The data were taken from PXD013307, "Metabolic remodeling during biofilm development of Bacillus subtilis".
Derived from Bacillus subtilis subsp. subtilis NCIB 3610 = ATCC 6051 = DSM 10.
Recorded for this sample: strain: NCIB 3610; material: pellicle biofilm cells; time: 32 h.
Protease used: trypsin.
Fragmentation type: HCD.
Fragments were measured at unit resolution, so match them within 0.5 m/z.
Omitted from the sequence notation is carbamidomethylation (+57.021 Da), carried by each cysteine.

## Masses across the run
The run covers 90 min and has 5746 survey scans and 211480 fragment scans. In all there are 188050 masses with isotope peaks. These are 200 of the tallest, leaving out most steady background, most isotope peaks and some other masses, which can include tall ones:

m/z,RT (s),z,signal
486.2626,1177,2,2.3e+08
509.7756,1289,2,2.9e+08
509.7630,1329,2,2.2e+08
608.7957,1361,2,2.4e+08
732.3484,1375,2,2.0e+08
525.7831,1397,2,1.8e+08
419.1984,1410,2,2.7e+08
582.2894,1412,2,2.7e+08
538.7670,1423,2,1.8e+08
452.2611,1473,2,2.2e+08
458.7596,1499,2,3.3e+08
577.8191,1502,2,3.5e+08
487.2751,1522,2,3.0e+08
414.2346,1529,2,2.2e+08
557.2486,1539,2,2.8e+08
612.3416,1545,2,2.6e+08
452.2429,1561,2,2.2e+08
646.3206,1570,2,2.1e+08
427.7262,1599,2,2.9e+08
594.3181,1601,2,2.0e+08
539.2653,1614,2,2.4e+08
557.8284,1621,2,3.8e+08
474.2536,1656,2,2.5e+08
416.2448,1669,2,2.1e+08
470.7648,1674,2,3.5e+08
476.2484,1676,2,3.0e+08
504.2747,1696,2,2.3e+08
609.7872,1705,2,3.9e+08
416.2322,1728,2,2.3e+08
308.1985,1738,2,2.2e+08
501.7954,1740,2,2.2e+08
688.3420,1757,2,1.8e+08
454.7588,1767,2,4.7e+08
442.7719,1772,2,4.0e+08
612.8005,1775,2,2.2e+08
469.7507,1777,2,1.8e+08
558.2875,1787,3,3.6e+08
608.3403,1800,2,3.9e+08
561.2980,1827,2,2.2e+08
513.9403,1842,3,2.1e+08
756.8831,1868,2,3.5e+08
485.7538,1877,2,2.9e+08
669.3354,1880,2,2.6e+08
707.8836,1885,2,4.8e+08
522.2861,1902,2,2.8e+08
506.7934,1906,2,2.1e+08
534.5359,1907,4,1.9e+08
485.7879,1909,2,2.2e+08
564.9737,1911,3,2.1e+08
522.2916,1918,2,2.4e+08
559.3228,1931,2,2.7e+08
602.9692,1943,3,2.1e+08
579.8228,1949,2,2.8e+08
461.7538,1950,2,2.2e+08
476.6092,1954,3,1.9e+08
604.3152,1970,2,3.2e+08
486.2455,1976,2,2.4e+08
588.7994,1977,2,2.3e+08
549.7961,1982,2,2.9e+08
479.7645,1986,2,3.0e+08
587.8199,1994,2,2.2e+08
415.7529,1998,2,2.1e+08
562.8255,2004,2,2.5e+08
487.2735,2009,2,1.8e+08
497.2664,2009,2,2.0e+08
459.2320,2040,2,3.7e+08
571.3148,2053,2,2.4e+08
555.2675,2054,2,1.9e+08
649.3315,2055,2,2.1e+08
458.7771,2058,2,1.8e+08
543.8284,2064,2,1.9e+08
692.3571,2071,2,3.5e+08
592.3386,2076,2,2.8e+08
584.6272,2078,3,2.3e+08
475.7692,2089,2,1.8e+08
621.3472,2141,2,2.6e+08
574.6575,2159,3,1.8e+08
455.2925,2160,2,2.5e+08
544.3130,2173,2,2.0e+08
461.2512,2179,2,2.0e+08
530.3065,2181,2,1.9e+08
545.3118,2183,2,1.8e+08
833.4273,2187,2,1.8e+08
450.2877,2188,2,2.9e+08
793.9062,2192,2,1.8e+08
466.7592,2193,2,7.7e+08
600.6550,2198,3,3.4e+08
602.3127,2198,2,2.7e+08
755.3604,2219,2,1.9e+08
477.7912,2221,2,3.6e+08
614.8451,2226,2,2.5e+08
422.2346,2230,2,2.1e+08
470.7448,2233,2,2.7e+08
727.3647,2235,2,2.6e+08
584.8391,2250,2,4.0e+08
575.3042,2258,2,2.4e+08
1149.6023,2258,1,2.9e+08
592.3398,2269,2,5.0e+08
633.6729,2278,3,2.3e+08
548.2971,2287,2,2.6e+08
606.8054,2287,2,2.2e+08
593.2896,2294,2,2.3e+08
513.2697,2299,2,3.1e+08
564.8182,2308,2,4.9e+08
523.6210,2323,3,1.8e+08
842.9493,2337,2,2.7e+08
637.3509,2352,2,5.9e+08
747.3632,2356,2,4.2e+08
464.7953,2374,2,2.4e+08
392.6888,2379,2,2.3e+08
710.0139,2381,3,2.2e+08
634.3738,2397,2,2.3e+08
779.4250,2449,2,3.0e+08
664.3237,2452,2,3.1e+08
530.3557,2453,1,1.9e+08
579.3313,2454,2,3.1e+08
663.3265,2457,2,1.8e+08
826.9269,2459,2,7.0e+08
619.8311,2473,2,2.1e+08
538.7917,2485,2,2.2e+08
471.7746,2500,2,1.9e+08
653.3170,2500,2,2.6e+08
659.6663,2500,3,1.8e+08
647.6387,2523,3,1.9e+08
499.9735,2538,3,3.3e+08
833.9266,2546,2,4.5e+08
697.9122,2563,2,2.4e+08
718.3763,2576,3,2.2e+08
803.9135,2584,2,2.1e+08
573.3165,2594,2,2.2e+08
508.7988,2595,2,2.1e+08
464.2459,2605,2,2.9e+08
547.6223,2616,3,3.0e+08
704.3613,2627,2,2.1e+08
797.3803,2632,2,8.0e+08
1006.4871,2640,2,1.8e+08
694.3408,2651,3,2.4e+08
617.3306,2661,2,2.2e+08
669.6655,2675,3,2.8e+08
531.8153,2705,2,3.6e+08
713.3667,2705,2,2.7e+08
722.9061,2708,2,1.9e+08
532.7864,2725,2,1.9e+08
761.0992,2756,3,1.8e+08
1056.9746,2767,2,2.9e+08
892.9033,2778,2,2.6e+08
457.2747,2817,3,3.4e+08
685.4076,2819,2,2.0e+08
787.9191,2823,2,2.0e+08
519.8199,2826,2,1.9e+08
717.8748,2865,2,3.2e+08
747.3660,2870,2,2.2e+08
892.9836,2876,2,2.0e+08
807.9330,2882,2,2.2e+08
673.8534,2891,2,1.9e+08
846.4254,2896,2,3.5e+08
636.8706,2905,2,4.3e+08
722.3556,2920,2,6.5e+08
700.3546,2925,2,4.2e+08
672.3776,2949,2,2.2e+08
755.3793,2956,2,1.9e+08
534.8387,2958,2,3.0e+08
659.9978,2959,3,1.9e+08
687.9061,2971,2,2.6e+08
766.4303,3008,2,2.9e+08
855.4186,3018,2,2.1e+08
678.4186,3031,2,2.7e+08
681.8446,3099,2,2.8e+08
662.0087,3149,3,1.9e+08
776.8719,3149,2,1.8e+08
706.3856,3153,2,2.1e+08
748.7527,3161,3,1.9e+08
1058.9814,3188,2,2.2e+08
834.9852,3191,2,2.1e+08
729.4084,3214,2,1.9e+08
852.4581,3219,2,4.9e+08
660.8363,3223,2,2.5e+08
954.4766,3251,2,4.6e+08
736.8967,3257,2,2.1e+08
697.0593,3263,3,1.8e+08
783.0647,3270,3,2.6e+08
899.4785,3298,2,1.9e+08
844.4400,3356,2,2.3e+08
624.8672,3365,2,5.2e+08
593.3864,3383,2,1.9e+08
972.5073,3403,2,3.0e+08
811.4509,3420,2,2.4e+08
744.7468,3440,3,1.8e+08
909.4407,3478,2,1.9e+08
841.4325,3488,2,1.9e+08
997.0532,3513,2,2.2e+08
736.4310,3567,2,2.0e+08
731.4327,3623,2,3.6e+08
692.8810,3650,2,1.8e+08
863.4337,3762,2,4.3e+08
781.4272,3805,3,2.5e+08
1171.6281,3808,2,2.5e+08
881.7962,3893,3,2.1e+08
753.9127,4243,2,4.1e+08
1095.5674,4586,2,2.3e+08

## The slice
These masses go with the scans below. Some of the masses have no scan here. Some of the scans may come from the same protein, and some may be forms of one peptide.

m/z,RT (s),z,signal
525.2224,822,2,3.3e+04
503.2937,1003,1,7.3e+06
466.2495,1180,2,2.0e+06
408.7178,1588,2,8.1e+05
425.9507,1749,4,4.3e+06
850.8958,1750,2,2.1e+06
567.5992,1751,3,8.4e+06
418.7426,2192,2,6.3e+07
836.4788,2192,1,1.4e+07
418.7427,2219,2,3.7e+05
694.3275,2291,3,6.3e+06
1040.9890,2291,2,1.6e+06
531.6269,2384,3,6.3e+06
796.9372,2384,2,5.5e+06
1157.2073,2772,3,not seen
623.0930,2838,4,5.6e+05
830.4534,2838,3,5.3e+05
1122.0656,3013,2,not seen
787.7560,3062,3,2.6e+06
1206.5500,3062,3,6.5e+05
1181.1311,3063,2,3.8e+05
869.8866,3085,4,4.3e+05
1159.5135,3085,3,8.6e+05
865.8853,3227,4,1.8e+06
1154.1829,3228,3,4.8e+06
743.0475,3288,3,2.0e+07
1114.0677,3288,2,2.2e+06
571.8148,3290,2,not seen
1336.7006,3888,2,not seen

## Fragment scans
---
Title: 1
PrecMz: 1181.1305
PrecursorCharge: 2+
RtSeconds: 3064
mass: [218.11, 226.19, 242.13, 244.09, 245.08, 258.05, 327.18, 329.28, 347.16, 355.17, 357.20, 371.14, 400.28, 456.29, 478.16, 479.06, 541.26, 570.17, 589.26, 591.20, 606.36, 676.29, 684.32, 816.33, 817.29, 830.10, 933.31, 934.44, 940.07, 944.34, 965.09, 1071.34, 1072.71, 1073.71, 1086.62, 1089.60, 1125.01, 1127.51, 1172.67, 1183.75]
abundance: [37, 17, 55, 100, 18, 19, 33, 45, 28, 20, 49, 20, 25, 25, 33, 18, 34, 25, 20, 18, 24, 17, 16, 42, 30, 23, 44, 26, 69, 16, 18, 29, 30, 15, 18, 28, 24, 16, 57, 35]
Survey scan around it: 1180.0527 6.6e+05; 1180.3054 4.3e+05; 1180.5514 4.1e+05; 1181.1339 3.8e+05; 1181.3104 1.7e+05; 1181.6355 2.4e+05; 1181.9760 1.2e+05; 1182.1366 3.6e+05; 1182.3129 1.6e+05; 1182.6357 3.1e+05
Interpreted peaks: y2+ +AK 218.11, y3+ +E 347.16, y4+ +M 478.16, y5+ +Q 606.36, y7+ +PL 816.33, y21++ 1125.01, b3+ +IAG 242.13, b4+ +L 355.17, b6+ +EG 541.26, b20++ 1072.71, y5-NH3+ 589.26, a4+ 327.18, a5+ 456.29, a7+ 676.29
Peptide candidates:
1) IAGLEGYGLSISERVPLQMEAK: weak
2) IAGLEGYGLSISERVPIQMEAK: weak
Source protein: Riboflavin biosynthesis protein RibBA (ribBA, P17620)

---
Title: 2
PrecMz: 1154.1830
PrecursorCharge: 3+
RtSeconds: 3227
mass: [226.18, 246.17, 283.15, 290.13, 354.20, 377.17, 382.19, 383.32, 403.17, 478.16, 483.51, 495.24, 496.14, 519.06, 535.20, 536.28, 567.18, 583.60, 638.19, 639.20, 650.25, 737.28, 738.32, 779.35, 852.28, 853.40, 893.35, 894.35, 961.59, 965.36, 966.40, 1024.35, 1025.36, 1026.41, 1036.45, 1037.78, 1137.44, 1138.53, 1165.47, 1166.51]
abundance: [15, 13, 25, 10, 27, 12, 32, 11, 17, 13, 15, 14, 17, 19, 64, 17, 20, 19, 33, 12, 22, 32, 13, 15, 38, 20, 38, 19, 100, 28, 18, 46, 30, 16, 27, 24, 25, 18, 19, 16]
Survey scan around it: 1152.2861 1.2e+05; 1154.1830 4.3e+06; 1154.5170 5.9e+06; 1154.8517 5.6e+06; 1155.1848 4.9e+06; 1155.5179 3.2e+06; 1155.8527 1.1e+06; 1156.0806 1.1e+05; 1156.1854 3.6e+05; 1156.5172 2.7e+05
Interpreted peaks: y2+ +AR 246.17, y3+ +M 377.17, y4+ +T 478.16, y5+ +G 535.20, y6+ +D 650.25, y7+ +E 779.35, y8+ +N 893.35, y9+ +M 1024.35, y10+ +I 1137.44, b5+ 496.14, b6+ +A 567.18, b7+ +A 638.19, b8+ +V 737.28, b9+ +D 852.28, b10+ +L 965.36, b10++ 483.51, b11+ +A 1036.45, b12+ +E 1165.47, b21++ 961.59, y5+ M+1 536.28, b7+ M+1 639.20, b8+ M+1 738.32, b9+ M+1 853.40, y8+ M+1 894.35, b10+ M+1 966.40, y9+ M+1 1025.36, y10+ M+1 1138.53, b12+ M+1 1166.51
Peptide candidates:
1) AGHTEAAVDLAEACGSPGAGVICEIMNEDGTMAR: very strong
Source protein: Riboflavin biosynthesis protein RibBA (ribBA, P17620)

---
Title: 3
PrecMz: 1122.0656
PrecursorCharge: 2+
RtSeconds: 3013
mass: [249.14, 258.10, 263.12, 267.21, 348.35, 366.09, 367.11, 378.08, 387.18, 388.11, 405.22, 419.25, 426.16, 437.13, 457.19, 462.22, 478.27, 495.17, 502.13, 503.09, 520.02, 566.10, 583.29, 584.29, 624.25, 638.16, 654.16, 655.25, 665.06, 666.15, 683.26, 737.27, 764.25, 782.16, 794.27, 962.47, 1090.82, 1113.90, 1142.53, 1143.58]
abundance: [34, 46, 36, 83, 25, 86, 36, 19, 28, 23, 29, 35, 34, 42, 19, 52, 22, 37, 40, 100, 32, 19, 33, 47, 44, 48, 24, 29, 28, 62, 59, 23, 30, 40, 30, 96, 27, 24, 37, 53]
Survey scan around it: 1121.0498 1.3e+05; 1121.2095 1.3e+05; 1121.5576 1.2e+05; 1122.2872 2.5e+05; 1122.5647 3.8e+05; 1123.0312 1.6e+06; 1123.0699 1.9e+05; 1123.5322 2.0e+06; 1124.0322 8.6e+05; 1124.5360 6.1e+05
Interpreted peaks: y3+ +LVR 387.18, y5+ +PV 583.29, y10+ 1142.53, b3+ +EHV 366.09, b4+ +A 437.13, b5+ +F 584.29, b6+ +V 683.26, b5-H2O+ 566.10, a6+ 655.25
Peptide candidates:
1) EHVAFVM(ox)GDVPFGEEPVLVR: strong
Source protein: Riboflavin biosynthesis protein RibBA (ribBA, P17620)

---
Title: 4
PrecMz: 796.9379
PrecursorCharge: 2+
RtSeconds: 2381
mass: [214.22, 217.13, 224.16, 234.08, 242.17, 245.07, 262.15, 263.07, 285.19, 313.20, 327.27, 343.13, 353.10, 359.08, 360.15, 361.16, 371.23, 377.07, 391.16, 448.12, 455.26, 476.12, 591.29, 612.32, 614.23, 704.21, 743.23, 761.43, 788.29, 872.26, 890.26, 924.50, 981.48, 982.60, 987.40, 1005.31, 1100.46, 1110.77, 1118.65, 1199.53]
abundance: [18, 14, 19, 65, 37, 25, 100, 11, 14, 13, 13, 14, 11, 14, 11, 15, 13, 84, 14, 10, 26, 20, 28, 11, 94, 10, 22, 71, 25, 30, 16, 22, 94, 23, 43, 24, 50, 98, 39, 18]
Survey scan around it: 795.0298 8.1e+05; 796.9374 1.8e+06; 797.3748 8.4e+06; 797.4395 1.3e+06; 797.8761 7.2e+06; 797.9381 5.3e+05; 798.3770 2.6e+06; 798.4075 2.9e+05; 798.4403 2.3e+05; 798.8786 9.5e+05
Interpreted peaks: y3+ +SER 391.16, y5+ +SI 591.29, y7+ +GL 761.43, y8+ +Y 924.50, y9+ +G 981.48, y10+ +E 1110.77, b2+ +KI 242.17, b3+ +A 313.20, b6+ +GLE 612.32, b2-H2O+ 224.16, b4-NH3+ 353.10, a2+ 214.22, a3+ 285.19, a5+ 455.26, y9+ M+1 982.60
Peptide candidates:
1) KIAGLEGYGLSISER: very strong
Source protein: Riboflavin biosynthesis protein RibBA (ribBA, P17620)

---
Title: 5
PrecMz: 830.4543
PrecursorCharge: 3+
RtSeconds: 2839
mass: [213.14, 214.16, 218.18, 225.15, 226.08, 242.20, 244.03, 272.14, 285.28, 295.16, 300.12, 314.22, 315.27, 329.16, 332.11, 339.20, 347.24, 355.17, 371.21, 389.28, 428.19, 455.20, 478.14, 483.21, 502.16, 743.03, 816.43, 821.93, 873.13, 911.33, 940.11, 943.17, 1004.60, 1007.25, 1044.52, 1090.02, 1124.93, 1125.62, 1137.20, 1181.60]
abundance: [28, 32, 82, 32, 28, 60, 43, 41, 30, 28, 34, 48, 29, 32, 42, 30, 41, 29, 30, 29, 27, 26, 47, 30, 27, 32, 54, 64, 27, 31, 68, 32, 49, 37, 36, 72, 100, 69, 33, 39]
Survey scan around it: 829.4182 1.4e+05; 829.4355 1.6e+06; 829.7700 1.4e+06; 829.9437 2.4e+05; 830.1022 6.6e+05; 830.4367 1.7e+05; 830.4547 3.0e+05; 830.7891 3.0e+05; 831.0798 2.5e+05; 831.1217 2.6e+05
Interpreted peaks: y2+ +AK 218.18, y3+ +E 347.24, y4+ +M 478.14, y7+ +PLQ 816.43, y16++ 911.33, y21++ 1124.93, y22++ +I 1181.60, b2+ +KI 242.20, b5+ +AGL 483.21, b10++ 502.16, b2-NH3+ 225.15, b3-H2O+ 295.16, a2+ 214.16, a3+ 285.28
Peptide candidates:
1) KIAGLEGYGLSISERVPLQMEAK: weak
2) KIAGLEGYGLSISERVPIQMEAK: weak
Source protein: Riboflavin biosynthesis protein RibBA (ribBA, P17620)

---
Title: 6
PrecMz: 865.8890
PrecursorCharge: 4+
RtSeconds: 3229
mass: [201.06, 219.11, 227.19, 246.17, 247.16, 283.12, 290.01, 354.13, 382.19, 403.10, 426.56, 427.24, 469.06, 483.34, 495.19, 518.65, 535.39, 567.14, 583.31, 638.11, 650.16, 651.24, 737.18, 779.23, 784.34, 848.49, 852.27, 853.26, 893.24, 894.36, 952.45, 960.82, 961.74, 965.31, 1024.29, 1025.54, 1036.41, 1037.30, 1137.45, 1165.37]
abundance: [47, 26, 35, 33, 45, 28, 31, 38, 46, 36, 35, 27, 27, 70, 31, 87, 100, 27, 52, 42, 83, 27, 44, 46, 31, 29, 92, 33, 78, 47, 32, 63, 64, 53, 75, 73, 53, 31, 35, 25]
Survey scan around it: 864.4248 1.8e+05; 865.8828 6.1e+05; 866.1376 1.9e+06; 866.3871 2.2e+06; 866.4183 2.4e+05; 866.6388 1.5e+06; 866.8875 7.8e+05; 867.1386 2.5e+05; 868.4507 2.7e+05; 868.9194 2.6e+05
Same neutral mass as scan 2, in a different charge state and at about the same time. Recurring here: that scan's b12+, b21++, y2+, y6+, y7+, y8+, y9+ and y10+.
Interpreted peaks: y2+ +AR 246.17, y6+ 650.16, y7+ +E 779.23, y8+ +N 893.24, y9+ +M 1024.29, y10+ +I 1137.45, y15++ 848.49, y18++ +PGA 960.82, b6+ 567.14, b7+ +A 638.11, b8+ +V 737.18, b9+ +D 852.27, b9++ 426.56, b10+ +L 965.31, b10++ 483.34, b11+ +A 1036.41, b11++ 518.65, b12+ +E 1165.37, b12++ 583.31, b21++ 961.74, y6+ M+1 651.24, b9+ M+1 853.26, y8+ M+1 894.36, b11+ M+1 1037.30
Peptide candidates:
1) AGHTEAAVDLAEACGSPGAGVICEIMNEDGTMAR: very strong
Source protein: Riboflavin biosynthesis protein RibBA (ribBA, P17620)

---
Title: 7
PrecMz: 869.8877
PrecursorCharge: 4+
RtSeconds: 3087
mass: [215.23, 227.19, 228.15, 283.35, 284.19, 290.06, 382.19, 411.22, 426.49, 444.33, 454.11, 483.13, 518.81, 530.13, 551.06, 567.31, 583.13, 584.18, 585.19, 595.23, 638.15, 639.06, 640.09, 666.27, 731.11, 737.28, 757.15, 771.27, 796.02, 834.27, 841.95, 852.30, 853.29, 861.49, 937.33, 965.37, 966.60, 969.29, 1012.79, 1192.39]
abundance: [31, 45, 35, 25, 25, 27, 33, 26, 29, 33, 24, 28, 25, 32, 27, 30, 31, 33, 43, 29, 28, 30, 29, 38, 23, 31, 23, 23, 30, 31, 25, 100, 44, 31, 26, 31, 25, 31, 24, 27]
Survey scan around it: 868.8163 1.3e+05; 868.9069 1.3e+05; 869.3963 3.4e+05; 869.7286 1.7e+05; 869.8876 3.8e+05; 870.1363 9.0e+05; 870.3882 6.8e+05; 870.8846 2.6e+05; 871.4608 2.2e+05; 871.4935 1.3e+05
Compared with scan 2, this peptide measures about 15.99 Da heavier. Recurring here: scan 2's b6+, b7+, b8+, b9+, b10+ and b10++. Shifted by that mass: that scan's y5+ to 551.06, y6+ to 666.27.
Interpreted peaks: y5+ 551.06, y6+ +D 666.27, y18++ 969.29, y19++ +S 1012.79, b6+ 567.31, b6++ 284.19, b7+ +A 638.15, b8+ +V 737.28, b9+ +D 852.30, b9++ 426.49, b10+ +L 965.37, b10++ 483.13, b11++ +A 518.81, b12++ +E 583.13, b16++ 771.27, b9-H2O+ 834.27, a10+ 937.33, b9+ M+1 853.29
Peptide candidates:
1) AGHTEAAVDLAEACGSPGAGVICEIMNEDGTM(ox)AR: strong
Source protein: Riboflavin biosynthesis protein RibBA (ribBA, P17620)

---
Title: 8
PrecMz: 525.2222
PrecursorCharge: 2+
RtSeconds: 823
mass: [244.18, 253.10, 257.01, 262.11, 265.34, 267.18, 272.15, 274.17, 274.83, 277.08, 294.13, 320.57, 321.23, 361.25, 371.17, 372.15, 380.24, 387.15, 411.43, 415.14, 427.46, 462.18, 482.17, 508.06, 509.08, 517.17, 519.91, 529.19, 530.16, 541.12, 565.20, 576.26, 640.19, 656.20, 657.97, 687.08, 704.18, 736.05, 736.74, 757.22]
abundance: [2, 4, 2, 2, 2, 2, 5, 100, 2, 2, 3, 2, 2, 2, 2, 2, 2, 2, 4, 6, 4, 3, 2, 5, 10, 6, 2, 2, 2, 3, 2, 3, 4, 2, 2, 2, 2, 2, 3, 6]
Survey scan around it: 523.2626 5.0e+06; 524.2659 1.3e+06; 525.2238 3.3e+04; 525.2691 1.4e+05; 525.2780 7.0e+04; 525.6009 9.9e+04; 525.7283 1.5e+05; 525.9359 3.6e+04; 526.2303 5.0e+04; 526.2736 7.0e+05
Interpreted peaks: no assignments
Peptide candidates: no reliable match

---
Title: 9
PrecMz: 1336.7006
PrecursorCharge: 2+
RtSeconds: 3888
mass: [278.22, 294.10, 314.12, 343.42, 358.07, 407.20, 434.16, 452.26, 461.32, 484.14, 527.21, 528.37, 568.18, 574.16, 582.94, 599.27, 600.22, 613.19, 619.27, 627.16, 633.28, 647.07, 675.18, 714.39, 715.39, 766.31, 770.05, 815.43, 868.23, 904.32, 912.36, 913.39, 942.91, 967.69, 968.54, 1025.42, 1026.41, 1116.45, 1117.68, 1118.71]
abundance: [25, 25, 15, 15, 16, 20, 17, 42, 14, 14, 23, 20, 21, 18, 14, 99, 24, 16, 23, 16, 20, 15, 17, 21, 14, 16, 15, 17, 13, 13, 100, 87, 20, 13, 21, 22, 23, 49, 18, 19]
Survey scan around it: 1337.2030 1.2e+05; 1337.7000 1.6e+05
Interpreted peaks: y2+ +FK 294.10, y4+ +GT 452.26, y5+ +F 599.27, y6+ +D 714.39, y7+ +T 815.43, y8+ +P 912.36, y9+ +L 1025.42, b2+ +YN 278.22, y4-H2O+ 434.16, y5+ M+1 600.22
Peptide candidates:
1) YNLTTLVEREVDITLPTDFGTFK: strong
Source protein: Riboflavin biosynthesis protein RibBA (ribBA, P17620)

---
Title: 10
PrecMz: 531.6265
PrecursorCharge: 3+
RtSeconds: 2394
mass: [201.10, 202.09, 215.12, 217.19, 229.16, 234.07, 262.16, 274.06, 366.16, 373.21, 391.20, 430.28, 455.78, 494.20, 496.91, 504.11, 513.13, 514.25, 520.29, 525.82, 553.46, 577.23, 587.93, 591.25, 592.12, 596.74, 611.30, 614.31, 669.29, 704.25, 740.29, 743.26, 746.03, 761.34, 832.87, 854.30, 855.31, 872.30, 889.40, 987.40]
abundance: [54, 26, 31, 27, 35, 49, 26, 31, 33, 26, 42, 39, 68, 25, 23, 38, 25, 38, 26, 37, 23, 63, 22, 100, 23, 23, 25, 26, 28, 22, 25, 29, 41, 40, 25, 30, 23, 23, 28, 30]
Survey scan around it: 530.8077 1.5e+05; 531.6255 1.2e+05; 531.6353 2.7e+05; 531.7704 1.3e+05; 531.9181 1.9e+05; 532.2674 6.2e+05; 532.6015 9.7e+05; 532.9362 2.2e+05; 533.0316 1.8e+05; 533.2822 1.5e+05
The same neutral mass as scan 4, at another charge and at about the same time. Recurring here: scan 4's y3+, y5+ and y7+.
Interpreted peaks: y3+ +SER 391.20, y4+ +I 504.11, y5+ +S 591.25, y6+ +L 704.25, y7+ +G 761.34, b7+ 669.29, b9+ +YG 889.40, p-H2O+++ 525.82, y5+ M+1 592.12
Peptide candidates:
1) KIAGLEGYGLSISER: strong
Source protein: Riboflavin biosynthesis protein RibBA (ribBA, P17620)

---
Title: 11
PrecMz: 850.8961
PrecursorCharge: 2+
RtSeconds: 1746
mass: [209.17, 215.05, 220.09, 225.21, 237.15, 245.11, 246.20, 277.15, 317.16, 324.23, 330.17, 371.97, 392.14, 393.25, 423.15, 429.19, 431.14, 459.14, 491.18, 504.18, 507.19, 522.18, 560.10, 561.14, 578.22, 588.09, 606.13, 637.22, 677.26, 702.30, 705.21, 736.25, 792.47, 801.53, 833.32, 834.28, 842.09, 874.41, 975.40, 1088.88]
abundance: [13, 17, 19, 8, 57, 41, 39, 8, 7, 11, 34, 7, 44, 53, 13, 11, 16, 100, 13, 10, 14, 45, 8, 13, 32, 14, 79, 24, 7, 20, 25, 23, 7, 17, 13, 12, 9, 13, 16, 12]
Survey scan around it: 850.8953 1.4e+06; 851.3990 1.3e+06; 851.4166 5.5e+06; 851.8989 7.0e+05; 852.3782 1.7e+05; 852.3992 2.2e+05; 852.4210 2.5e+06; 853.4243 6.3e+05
Interpreted peaks: y6+ 702.30, y8+ +GD 874.41, y9+ +T 975.40, y14++ 801.53, b2+ +VH 237.15, b3+ +S 324.23, y14-H2O++ 792.47, a2+ 209.17, p-H2O++ 842.09
Peptide candidates:
1) VHSECLTGDVFGSHR: very strong
Source protein: Riboflavin biosynthesis protein RibBA (ribBA, P17620)

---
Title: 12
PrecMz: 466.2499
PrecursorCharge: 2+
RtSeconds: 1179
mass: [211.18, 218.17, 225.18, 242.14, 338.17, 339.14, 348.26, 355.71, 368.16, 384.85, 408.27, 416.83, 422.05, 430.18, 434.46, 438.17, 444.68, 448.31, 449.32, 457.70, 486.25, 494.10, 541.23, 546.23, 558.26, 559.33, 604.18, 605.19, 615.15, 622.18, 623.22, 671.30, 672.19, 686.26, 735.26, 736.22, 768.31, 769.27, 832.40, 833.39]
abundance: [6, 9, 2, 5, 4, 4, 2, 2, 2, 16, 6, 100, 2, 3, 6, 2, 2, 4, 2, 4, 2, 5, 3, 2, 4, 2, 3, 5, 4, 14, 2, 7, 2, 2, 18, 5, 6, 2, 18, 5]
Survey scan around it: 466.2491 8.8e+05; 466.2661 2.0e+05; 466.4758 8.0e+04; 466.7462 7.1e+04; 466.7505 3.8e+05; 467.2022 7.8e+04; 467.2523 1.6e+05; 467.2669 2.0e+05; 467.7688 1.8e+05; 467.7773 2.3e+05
Interpreted peaks: y2+ +AK 218.17, y4+ +M(ox)E 494.10, y5+ +Q 622.18, y6+ +L 735.26, y6++ 368.16, y7+ +P 832.40, y7++ 416.83, b4+ 438.17, y5-H2O+ 604.18, y5-NH3+ 605.19, b7-NH3+ 768.31, a6+ 686.26, y5+ M+1 623.22, y6+ M+1 736.22, b7-NH3+ M+1 769.27, y7+ M+1 833.39
Peptide candidates:
1) VPLQM(ox)EAK: weak
2) VPIQM(ox)EAK: weak
Source protein: Riboflavin biosynthesis protein RibBA (ribBA, P17620)

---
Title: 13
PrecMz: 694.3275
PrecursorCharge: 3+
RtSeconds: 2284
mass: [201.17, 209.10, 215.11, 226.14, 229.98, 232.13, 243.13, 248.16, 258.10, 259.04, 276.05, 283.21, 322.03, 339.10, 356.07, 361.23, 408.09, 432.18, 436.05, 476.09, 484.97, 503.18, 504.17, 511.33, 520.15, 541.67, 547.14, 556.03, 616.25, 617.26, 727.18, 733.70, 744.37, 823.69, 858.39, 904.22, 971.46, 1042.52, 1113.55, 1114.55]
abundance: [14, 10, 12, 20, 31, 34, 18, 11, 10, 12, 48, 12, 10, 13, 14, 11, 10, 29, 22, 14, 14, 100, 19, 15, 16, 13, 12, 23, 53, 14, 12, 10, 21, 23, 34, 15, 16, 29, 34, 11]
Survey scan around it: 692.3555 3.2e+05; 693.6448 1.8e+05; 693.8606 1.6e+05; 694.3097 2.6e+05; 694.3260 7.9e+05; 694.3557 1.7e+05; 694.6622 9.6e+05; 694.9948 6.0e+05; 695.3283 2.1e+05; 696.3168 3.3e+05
Interpreted peaks: y2+ +GR 232.13, y3+ +E 361.23, y4+ +A 432.18, y5+ +A 503.18, y6+ +I 616.25, y7+ +Q 744.37, y8+ +N 858.39, y9+ +L 971.46, y10+ +A 1042.52, y11+ +A 1113.55, y16++ 823.69, b2+ +CD 276.05, b3+ +C 436.05, b8++ 484.97, b9++ +A 520.15, b10++ +A 556.03, b13++ +LNQ 733.70, y2-NH3+ 215.11, b2-H2O+ 258.10, b9-H2O++ 511.33, a3+ 408.09, b10-NH3++ or b10-H2O++ 547.14, y5+ M+1 504.17, y6+ M+1 617.26, y11+ M+1 1114.55
Peptide candidates:
1) CDCGPQLHAALNQIAAEGR: very strong
Source protein: Riboflavin biosynthesis protein RibBA (ribBA, P17620)

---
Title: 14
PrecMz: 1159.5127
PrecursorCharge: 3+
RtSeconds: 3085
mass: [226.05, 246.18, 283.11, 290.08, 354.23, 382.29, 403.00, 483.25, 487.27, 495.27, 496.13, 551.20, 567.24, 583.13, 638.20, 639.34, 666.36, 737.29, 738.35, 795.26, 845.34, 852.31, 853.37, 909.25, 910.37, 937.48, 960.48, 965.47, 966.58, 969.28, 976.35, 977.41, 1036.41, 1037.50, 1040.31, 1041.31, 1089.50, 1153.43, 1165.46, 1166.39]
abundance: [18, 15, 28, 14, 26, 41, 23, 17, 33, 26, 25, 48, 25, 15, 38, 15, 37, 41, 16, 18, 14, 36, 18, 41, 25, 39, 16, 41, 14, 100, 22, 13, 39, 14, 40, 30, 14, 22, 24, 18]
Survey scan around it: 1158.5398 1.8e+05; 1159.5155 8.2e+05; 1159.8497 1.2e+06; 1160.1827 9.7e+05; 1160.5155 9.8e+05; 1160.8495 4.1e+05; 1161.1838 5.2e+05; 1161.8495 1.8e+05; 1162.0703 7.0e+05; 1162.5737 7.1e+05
Same neutral mass as scan 7, at another charge and at about the same time. Shared peaks include that scan's b8+, b9+, b10+, b10++, b12++, y5+, y6+ and y18++.
Interpreted peaks: y2+ +AR 246.18, y5+ +GTM(ox) 551.20, y6+ +D 666.36, y7+ +E 795.26, y8+ +N 909.25, y9+ +M 1040.31, y10+ +I 1153.43, y18++ 969.28, b6+ 567.24, b7+ +A 638.20, b8+ +V 737.29, b9+ +D 852.31, b10+ +L 965.47, b10++ 483.25, b11+ +A 1036.41, b12+ +E 1165.46, b12++ 583.13, b7+ M+1 639.34, b8+ M+1 738.35, b9+ M+1 853.37, y8+ M+1 910.37, b10+ M+1 966.58, b11+ M+1 1037.50, y9+ M+1 1041.31, b12+ M+1 1166.39
Peptide candidates:
1) AGHTEAAVDLAEACGSPGAGVICEIMNEDGTM(ox)AR: very strong
Source protein: Riboflavin biosynthesis protein RibBA (ribBA, P17620)

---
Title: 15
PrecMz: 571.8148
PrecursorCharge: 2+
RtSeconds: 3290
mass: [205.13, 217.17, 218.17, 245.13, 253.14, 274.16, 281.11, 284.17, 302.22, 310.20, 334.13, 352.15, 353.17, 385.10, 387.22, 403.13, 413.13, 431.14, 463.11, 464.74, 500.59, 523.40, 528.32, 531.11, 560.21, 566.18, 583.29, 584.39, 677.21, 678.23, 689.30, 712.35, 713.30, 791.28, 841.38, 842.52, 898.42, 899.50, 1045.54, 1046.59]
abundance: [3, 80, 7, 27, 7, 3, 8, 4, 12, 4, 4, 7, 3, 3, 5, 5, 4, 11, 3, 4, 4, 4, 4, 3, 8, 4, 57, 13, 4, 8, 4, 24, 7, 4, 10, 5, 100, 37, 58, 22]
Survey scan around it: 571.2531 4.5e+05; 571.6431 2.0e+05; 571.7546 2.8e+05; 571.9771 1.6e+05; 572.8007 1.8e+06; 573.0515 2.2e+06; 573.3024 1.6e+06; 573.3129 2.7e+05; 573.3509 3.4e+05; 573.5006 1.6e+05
Interpreted peaks: y3+ +LVR 387.22, y5+ +PV 583.29, y6+ +E 712.35, y7+ +E 841.38, y8+ +G 898.42, y9+ +F 1045.54, y9++ 523.40, b2+ +PF 245.13, b3+ +G 302.22, b4+ +E 431.14, b5+ +E 560.21, b3-H2O+ 284.17, b4-H2O+ 413.13, a2+ 217.17, a4+ 403.13, y5+ M+1 584.39, y6+ M+1 713.30, y7+ M+1 842.52, y8+ M+1 899.50, y9+ M+1 1046.59
Peptide candidates:
1) PFGEEPVLVR: very strong
Source protein: Riboflavin biosynthesis protein RibBA (ribBA, P17620)

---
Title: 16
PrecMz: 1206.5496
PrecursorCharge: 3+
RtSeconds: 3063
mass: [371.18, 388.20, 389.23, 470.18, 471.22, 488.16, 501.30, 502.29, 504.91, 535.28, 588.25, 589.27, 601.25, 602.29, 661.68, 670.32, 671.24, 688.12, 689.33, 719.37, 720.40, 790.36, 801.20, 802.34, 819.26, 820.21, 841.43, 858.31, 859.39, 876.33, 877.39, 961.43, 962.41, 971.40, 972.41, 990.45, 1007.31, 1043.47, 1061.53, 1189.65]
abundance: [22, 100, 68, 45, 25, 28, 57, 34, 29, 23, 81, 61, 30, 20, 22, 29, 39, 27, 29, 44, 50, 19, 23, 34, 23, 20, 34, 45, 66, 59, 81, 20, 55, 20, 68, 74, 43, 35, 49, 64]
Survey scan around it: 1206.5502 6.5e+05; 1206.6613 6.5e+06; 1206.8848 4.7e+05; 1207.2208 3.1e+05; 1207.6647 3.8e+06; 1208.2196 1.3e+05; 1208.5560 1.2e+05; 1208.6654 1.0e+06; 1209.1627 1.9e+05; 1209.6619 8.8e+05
Interpreted peaks: y5+ 535.28, b10++ 504.91, b13++ +LAE 661.68, b20++ or y18++ 961.43, b21++ or b10-H2O+ 990.45
Peptide candidates:
1) RAGHTEAAVDLAEACGSPGAGVICEIMNEDGTMAR via the M+1 peak: weak
2) RAGHTEAAVDLAEACGSPGAGVICEIMN(deam)EDGTMAR: very weak
Source protein: Riboflavin biosynthesis protein RibBA (ribBA, P17620), if the peptide is right

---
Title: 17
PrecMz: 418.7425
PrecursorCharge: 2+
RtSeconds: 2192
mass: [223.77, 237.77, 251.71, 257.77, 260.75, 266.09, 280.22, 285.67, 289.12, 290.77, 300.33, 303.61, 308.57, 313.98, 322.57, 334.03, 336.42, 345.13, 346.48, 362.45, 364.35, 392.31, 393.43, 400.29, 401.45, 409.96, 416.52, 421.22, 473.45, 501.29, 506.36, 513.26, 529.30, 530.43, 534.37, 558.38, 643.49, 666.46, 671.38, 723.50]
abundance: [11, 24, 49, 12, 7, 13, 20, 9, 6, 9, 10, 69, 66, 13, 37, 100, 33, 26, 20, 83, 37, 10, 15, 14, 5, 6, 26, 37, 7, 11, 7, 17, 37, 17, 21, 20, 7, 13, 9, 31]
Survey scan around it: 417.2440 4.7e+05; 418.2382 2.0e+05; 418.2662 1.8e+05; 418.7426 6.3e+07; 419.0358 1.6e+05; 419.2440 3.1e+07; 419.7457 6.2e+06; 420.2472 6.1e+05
Interpreted peaks: y3+ +LHF 416.52, y4+ +L 529.30, y5+ +H 666.46, y5++ 334.03, y6+ +G 723.50, y6++ 362.45, b4+ 421.22, b5+ +L 534.37, b6+ +H 671.38, b6++ 336.42, a3+ 280.22, a5+ 506.36, a6+ 643.49, p-H2O++ 409.96, y4+ M+1 530.43
Peptide candidates:
1) LGHLLHF: very strong
Source protein: Riboflavin biosynthesis protein RibBA (ribBA, P17620)

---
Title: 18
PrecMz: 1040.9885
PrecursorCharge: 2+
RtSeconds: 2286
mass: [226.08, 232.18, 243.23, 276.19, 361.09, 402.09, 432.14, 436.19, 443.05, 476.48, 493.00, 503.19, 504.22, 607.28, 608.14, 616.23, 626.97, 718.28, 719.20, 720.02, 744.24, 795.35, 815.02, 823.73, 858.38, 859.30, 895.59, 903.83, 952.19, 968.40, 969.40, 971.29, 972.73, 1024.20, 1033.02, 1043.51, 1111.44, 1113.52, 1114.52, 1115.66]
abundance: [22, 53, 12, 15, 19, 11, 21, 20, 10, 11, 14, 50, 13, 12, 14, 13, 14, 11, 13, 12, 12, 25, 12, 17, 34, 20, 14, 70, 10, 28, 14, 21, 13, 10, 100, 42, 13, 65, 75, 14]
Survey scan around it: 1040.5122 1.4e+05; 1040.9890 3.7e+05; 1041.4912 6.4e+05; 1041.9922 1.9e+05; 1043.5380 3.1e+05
The same neutral mass as scan 13, at another charge and at about the same time. The peaks in common include that scan's y2+, y3+, y4+, y5+, y6+, y7+, y8+ and y11+.
Interpreted peaks: y2+ +GR 232.18, y3+ +E 361.09, y4+ +A 432.14, y5+ +A 503.19, y6+ +I 616.23, y7+ +Q 744.24, y8+ +N 858.38, y11+ +AAL 1113.52, y15++ 795.35, y17++ +CG 903.83, b4+ 493.00, b6+ +PQ 718.28, b8+ +LH 968.40, y5+ M+1 504.22, y8+ M+1 859.30, b8+ M+1 969.40
Peptide candidates:
1) CDCGPQLHAALNQIAAEGR: very strong
Source protein: Riboflavin biosynthesis protein RibBA (ribBA, P17620)

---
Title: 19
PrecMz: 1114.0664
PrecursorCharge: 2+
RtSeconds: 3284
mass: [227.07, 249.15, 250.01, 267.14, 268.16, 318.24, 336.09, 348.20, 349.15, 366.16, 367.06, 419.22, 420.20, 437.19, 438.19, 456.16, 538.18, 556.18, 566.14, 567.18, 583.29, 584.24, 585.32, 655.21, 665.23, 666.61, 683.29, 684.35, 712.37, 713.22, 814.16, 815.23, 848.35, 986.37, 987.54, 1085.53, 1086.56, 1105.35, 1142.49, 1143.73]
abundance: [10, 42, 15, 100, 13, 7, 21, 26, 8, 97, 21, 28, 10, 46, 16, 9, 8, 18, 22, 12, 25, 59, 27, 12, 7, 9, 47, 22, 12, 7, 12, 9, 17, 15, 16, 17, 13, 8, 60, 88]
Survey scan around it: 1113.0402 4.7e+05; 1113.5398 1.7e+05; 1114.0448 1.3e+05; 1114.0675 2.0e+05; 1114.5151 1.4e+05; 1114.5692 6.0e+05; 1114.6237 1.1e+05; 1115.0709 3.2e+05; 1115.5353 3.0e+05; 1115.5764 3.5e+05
Compared with scan 3, the neutral mass is about 16.00 Da lighter. Shared peaks include that scan's b3+, b4+, b5+, b6+, y5+ and y10+.
Interpreted peaks: y5+ 583.29, y6+ +E 712.37, y10+ 1142.49, b2+ +EH 267.14, b3+ +V 366.16, b4+ +A 437.19, b5+ +F 584.24, b6+ +V 683.29, b9+ +MGD 986.37, b10+ +V 1085.53, b2-H2O+ 249.15, b3-H2O+ 348.20, b4-H2O+ 419.22, b5-H2O+ 566.14, a5+ 556.18, p-H2O++ 1105.35, b3+ M+1 367.06, b4-H2O+ M+1 420.20, b4+ M+1 438.19, b5+ M+1 585.32, b6+ M+1 684.35, y6+ M+1 713.22, b10+ M+1 1086.56
Peptide candidates:
1) EHVAFVMGDVPFGEEPVLVR: very strong
Source protein: Riboflavin biosynthesis protein RibBA (ribBA, P17620)

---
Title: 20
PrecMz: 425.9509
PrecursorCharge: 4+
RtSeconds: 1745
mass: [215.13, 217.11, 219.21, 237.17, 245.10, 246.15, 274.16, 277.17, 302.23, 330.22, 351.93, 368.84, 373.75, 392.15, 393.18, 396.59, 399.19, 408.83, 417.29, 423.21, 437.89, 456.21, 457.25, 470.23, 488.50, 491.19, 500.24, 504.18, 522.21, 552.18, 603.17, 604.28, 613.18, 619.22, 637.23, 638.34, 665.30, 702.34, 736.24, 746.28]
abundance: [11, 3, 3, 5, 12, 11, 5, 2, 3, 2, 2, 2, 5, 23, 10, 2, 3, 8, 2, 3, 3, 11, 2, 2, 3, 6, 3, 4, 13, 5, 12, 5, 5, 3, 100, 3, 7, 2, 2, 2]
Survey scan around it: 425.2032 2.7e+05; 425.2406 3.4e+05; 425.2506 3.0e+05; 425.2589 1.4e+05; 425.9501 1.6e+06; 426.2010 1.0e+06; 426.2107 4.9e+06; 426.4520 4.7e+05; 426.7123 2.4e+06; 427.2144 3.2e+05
Interpreted peaks: y3+ +SHR 399.19, y4+ +G 456.21, y5+ +F 603.17, y6+ +V 702.34, b2+ +VH 237.17, b5+ +SEC 613.18, b9++ 500.24, y4+ M+1 457.25, y5+ M+1 604.28
Peptide candidates:
1) VHSECLTGDVFGSHR: very strong
Source protein: Riboflavin biosynthesis protein RibBA (ribBA, P17620)

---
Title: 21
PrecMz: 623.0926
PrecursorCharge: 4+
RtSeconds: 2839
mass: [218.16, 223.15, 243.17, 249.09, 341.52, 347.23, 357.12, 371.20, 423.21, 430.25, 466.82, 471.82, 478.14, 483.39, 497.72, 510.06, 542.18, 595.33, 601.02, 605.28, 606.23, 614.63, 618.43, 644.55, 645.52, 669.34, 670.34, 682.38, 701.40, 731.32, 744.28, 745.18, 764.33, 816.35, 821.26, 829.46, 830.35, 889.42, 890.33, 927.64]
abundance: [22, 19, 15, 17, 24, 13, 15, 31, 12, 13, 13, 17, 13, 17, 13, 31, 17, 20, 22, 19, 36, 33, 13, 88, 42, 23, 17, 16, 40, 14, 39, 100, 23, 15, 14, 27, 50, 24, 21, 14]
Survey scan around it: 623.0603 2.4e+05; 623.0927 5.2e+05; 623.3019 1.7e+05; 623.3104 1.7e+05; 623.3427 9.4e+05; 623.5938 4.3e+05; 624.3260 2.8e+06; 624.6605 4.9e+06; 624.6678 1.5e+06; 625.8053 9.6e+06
Interpreted peaks: y2+ +AK 218.16, y3+ +E 347.23, y4+ +M 478.14, y5+ +Q 606.23, y7+ +PL 816.35, y10++ +ERV 601.02, y11++ +S 644.55, y11+++ 430.25, y13++ +SI 744.28, y15++ +GL 829.46, b5+ 483.39, b7+ +EG 669.34, b9+ +YG 889.42, b6-NH3+ 595.33
Peptide candidates:
1) KIAGLEGYGLSISERVPLQMEAK: weak
2) KIAGLEGYGLSISERVPIQMEAK: weak
Source protein: Riboflavin biosynthesis protein RibBA (ribBA, P17620)

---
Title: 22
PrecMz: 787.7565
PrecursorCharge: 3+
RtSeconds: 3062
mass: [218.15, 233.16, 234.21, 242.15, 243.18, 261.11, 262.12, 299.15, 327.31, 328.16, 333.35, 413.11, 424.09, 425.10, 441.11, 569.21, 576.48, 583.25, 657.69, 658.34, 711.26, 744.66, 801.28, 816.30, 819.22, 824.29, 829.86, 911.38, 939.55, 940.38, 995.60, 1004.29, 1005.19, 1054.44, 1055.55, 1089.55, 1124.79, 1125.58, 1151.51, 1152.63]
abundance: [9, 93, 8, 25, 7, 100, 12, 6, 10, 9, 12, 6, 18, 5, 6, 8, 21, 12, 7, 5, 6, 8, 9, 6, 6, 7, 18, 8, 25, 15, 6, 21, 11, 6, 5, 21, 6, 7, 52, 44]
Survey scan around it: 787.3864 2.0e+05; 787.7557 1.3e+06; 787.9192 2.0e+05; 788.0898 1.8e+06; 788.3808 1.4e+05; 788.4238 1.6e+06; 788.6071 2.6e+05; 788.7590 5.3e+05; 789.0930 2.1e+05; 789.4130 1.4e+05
Interpreted peaks: y2+ +AK 218.15, y7+ 816.30, y14++ 801.28, y15++ +G 829.86, y16++ +Y 911.38, y17++ +G 939.55, y18++ +E 1004.29, y20++ +GL 1089.55, y21++ +A 1124.79, b3+ +IAG 242.15, y9-NH3+ 1054.44, a4+ 327.31, y9-NH3+ M+1 1055.55
Peptide candidates:
1) IAGLEGYGLSISERVPLQMEAK: weak
2) IAGLEGYGLSISERVPIQMEAK: weak
Source protein: Riboflavin biosynthesis protein RibBA (ribBA, P17620)

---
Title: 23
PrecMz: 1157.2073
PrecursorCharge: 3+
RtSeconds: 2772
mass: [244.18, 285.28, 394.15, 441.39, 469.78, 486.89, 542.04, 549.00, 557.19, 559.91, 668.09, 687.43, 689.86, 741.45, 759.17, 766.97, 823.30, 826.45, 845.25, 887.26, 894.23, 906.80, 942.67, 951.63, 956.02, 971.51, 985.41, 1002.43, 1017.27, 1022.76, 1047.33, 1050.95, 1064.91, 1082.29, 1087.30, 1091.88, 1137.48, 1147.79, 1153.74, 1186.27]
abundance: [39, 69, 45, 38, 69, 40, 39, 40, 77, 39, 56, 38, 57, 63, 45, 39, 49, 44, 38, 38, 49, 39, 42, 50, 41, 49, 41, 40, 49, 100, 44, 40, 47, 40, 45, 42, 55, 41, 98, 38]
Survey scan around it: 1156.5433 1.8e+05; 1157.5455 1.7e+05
Interpreted peaks: no assignments
Peptide candidates: no peptide assigned

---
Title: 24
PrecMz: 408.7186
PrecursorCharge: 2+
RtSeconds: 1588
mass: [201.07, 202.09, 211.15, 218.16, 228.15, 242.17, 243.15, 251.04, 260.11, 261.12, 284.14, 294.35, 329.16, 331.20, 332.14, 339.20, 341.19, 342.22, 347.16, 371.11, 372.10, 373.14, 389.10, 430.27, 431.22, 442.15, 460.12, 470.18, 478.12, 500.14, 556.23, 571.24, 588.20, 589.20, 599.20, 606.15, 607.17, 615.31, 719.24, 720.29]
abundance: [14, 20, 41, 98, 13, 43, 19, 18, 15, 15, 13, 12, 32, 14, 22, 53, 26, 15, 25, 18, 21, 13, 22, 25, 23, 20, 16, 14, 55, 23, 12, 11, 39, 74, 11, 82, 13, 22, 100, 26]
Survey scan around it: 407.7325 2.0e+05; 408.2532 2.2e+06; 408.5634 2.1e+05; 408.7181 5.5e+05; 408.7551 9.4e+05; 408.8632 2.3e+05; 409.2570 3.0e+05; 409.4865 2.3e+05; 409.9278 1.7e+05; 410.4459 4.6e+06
Interpreted peaks: y2+ +AK 218.16, y3+ +E 347.16, y4+ +M 478.12, y5+ +Q 606.15, y6+ +L 719.24, b2+ +PL 211.15, b3+ +Q 339.20, b4+ +M 470.18, b5+ +E 599.20, y2-NH3+ 201.07, y3-H2O+ 329.16, a5+ 571.24, y5+ M+1 607.17, y6+ M+1 720.29
Peptide candidates:
1) PLQMEAK: weak
2) PIQMEAK: weak
Source protein: Riboflavin biosynthesis protein RibBA (ribBA, P17620)

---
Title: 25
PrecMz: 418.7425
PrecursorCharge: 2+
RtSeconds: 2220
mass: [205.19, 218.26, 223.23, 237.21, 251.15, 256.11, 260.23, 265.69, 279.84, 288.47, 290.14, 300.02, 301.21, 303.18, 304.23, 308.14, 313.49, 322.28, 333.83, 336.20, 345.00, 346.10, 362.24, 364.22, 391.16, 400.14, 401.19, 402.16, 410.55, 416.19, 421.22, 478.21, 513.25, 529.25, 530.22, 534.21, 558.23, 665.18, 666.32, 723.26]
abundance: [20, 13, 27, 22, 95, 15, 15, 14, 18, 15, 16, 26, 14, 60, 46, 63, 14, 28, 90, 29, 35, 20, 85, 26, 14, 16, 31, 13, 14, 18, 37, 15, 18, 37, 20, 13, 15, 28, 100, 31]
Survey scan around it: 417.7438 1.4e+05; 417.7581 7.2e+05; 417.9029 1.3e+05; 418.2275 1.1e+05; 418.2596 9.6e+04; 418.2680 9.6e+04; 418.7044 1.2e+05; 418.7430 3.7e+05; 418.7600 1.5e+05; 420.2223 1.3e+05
The same precursor as scan 17 and at about the same time. Recurring here: scan 17's b4+, b5+, y3+, y4+, y5+, y5++, y6+ and y6++.
Interpreted peaks: y2+ +HF 303.18, y3+ +L 416.19, y4+ +L 529.25, y5+ +H 666.32, y5++ 333.83, y6+ +G 723.26, y6++ 362.24, b3+ +LGH 308.14, b4+ +L 421.22, b5+ +L 534.21, b3-H2O+ 290.14
Peptide candidates:
1) LGHLLHF: very strong
Source protein: Riboflavin biosynthesis protein RibBA (ribBA, P17620)

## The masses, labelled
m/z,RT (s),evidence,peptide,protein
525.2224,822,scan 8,unknown,-
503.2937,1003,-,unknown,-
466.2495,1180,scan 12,VPLQM(ox)EAK (I or L uncertain),ribBA
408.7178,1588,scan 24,PLQMEAK (I or L uncertain),ribBA
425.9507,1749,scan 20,VHSECLTGDVFGSHR,ribBA
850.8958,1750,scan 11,VHSECLTGDVFGSHR,ribBA
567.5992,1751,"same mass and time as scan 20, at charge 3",VHSECLTGDVFGSHR,ribBA
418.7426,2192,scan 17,LGHLLHF,ribBA
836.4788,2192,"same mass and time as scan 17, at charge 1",LGHLLHF,ribBA
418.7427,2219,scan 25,LGHLLHF,ribBA
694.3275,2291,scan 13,CDCGPQLHAALNQIAAEGR,ribBA
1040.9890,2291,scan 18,CDCGPQLHAALNQIAAEGR,ribBA
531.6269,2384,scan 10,KIAGLEGYGLSISER,ribBA
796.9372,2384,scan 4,KIAGLEGYGLSISER,ribBA
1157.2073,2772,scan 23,unknown,-
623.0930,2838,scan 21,KIAGLEGYGLSISERVPLQMEAK (I or L uncertain),ribBA
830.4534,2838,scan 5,KIAGLEGYGLSISERVPLQMEAK (I or L uncertain),ribBA
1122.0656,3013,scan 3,EHVAFVM(ox)GDVPFGEEPVLVR,ribBA
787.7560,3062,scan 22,IAGLEGYGLSISERVPLQMEAK (I or L uncertain),ribBA
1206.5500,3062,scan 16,RAGHTEAAVDLAEACGSPGAGVICEIMNEDGTMAR via the M+1 peak (only a guess),"ribBA, if the peptide is right"
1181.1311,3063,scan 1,IAGLEGYGLSISERVPLQMEAK (I or L uncertain),ribBA
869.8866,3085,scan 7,AGHTEAAVDLAEACGSPGAGVICEIMNEDGTM(ox)AR,ribBA
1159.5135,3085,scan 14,AGHTEAAVDLAEACGSPGAGVICEIMNEDGTM(ox)AR,ribBA
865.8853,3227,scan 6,AGHTEAAVDLAEACGSPGAGVICEIMNEDGTMAR,ribBA
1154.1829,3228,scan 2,AGHTEAAVDLAEACGSPGAGVICEIMNEDGTMAR,ribBA
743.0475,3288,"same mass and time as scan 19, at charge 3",EHVAFVMGDVPFGEEPVLVR,ribBA
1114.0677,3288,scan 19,EHVAFVMGDVPFGEEPVLVR,ribBA
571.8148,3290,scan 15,PFGEEPVLVR,ribBA
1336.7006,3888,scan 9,YNLTTLVEREVDITLPTDFGTFK,ribBA

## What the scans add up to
- Scans 1, 2, 3, 4, 5, 6, 7, 9, 10, 11, 12, 13, 14, 15, 17, 18, 19, 20, 21, 22, 24 and 25: 12 peptides of Riboflavin biosynthesis protein RibBA (ribBA, P17620). These scans cover residues 139-172, 198-220, 232-285, 356-378 and 392-398 of its 398 residues. Scan 16 may belong here too.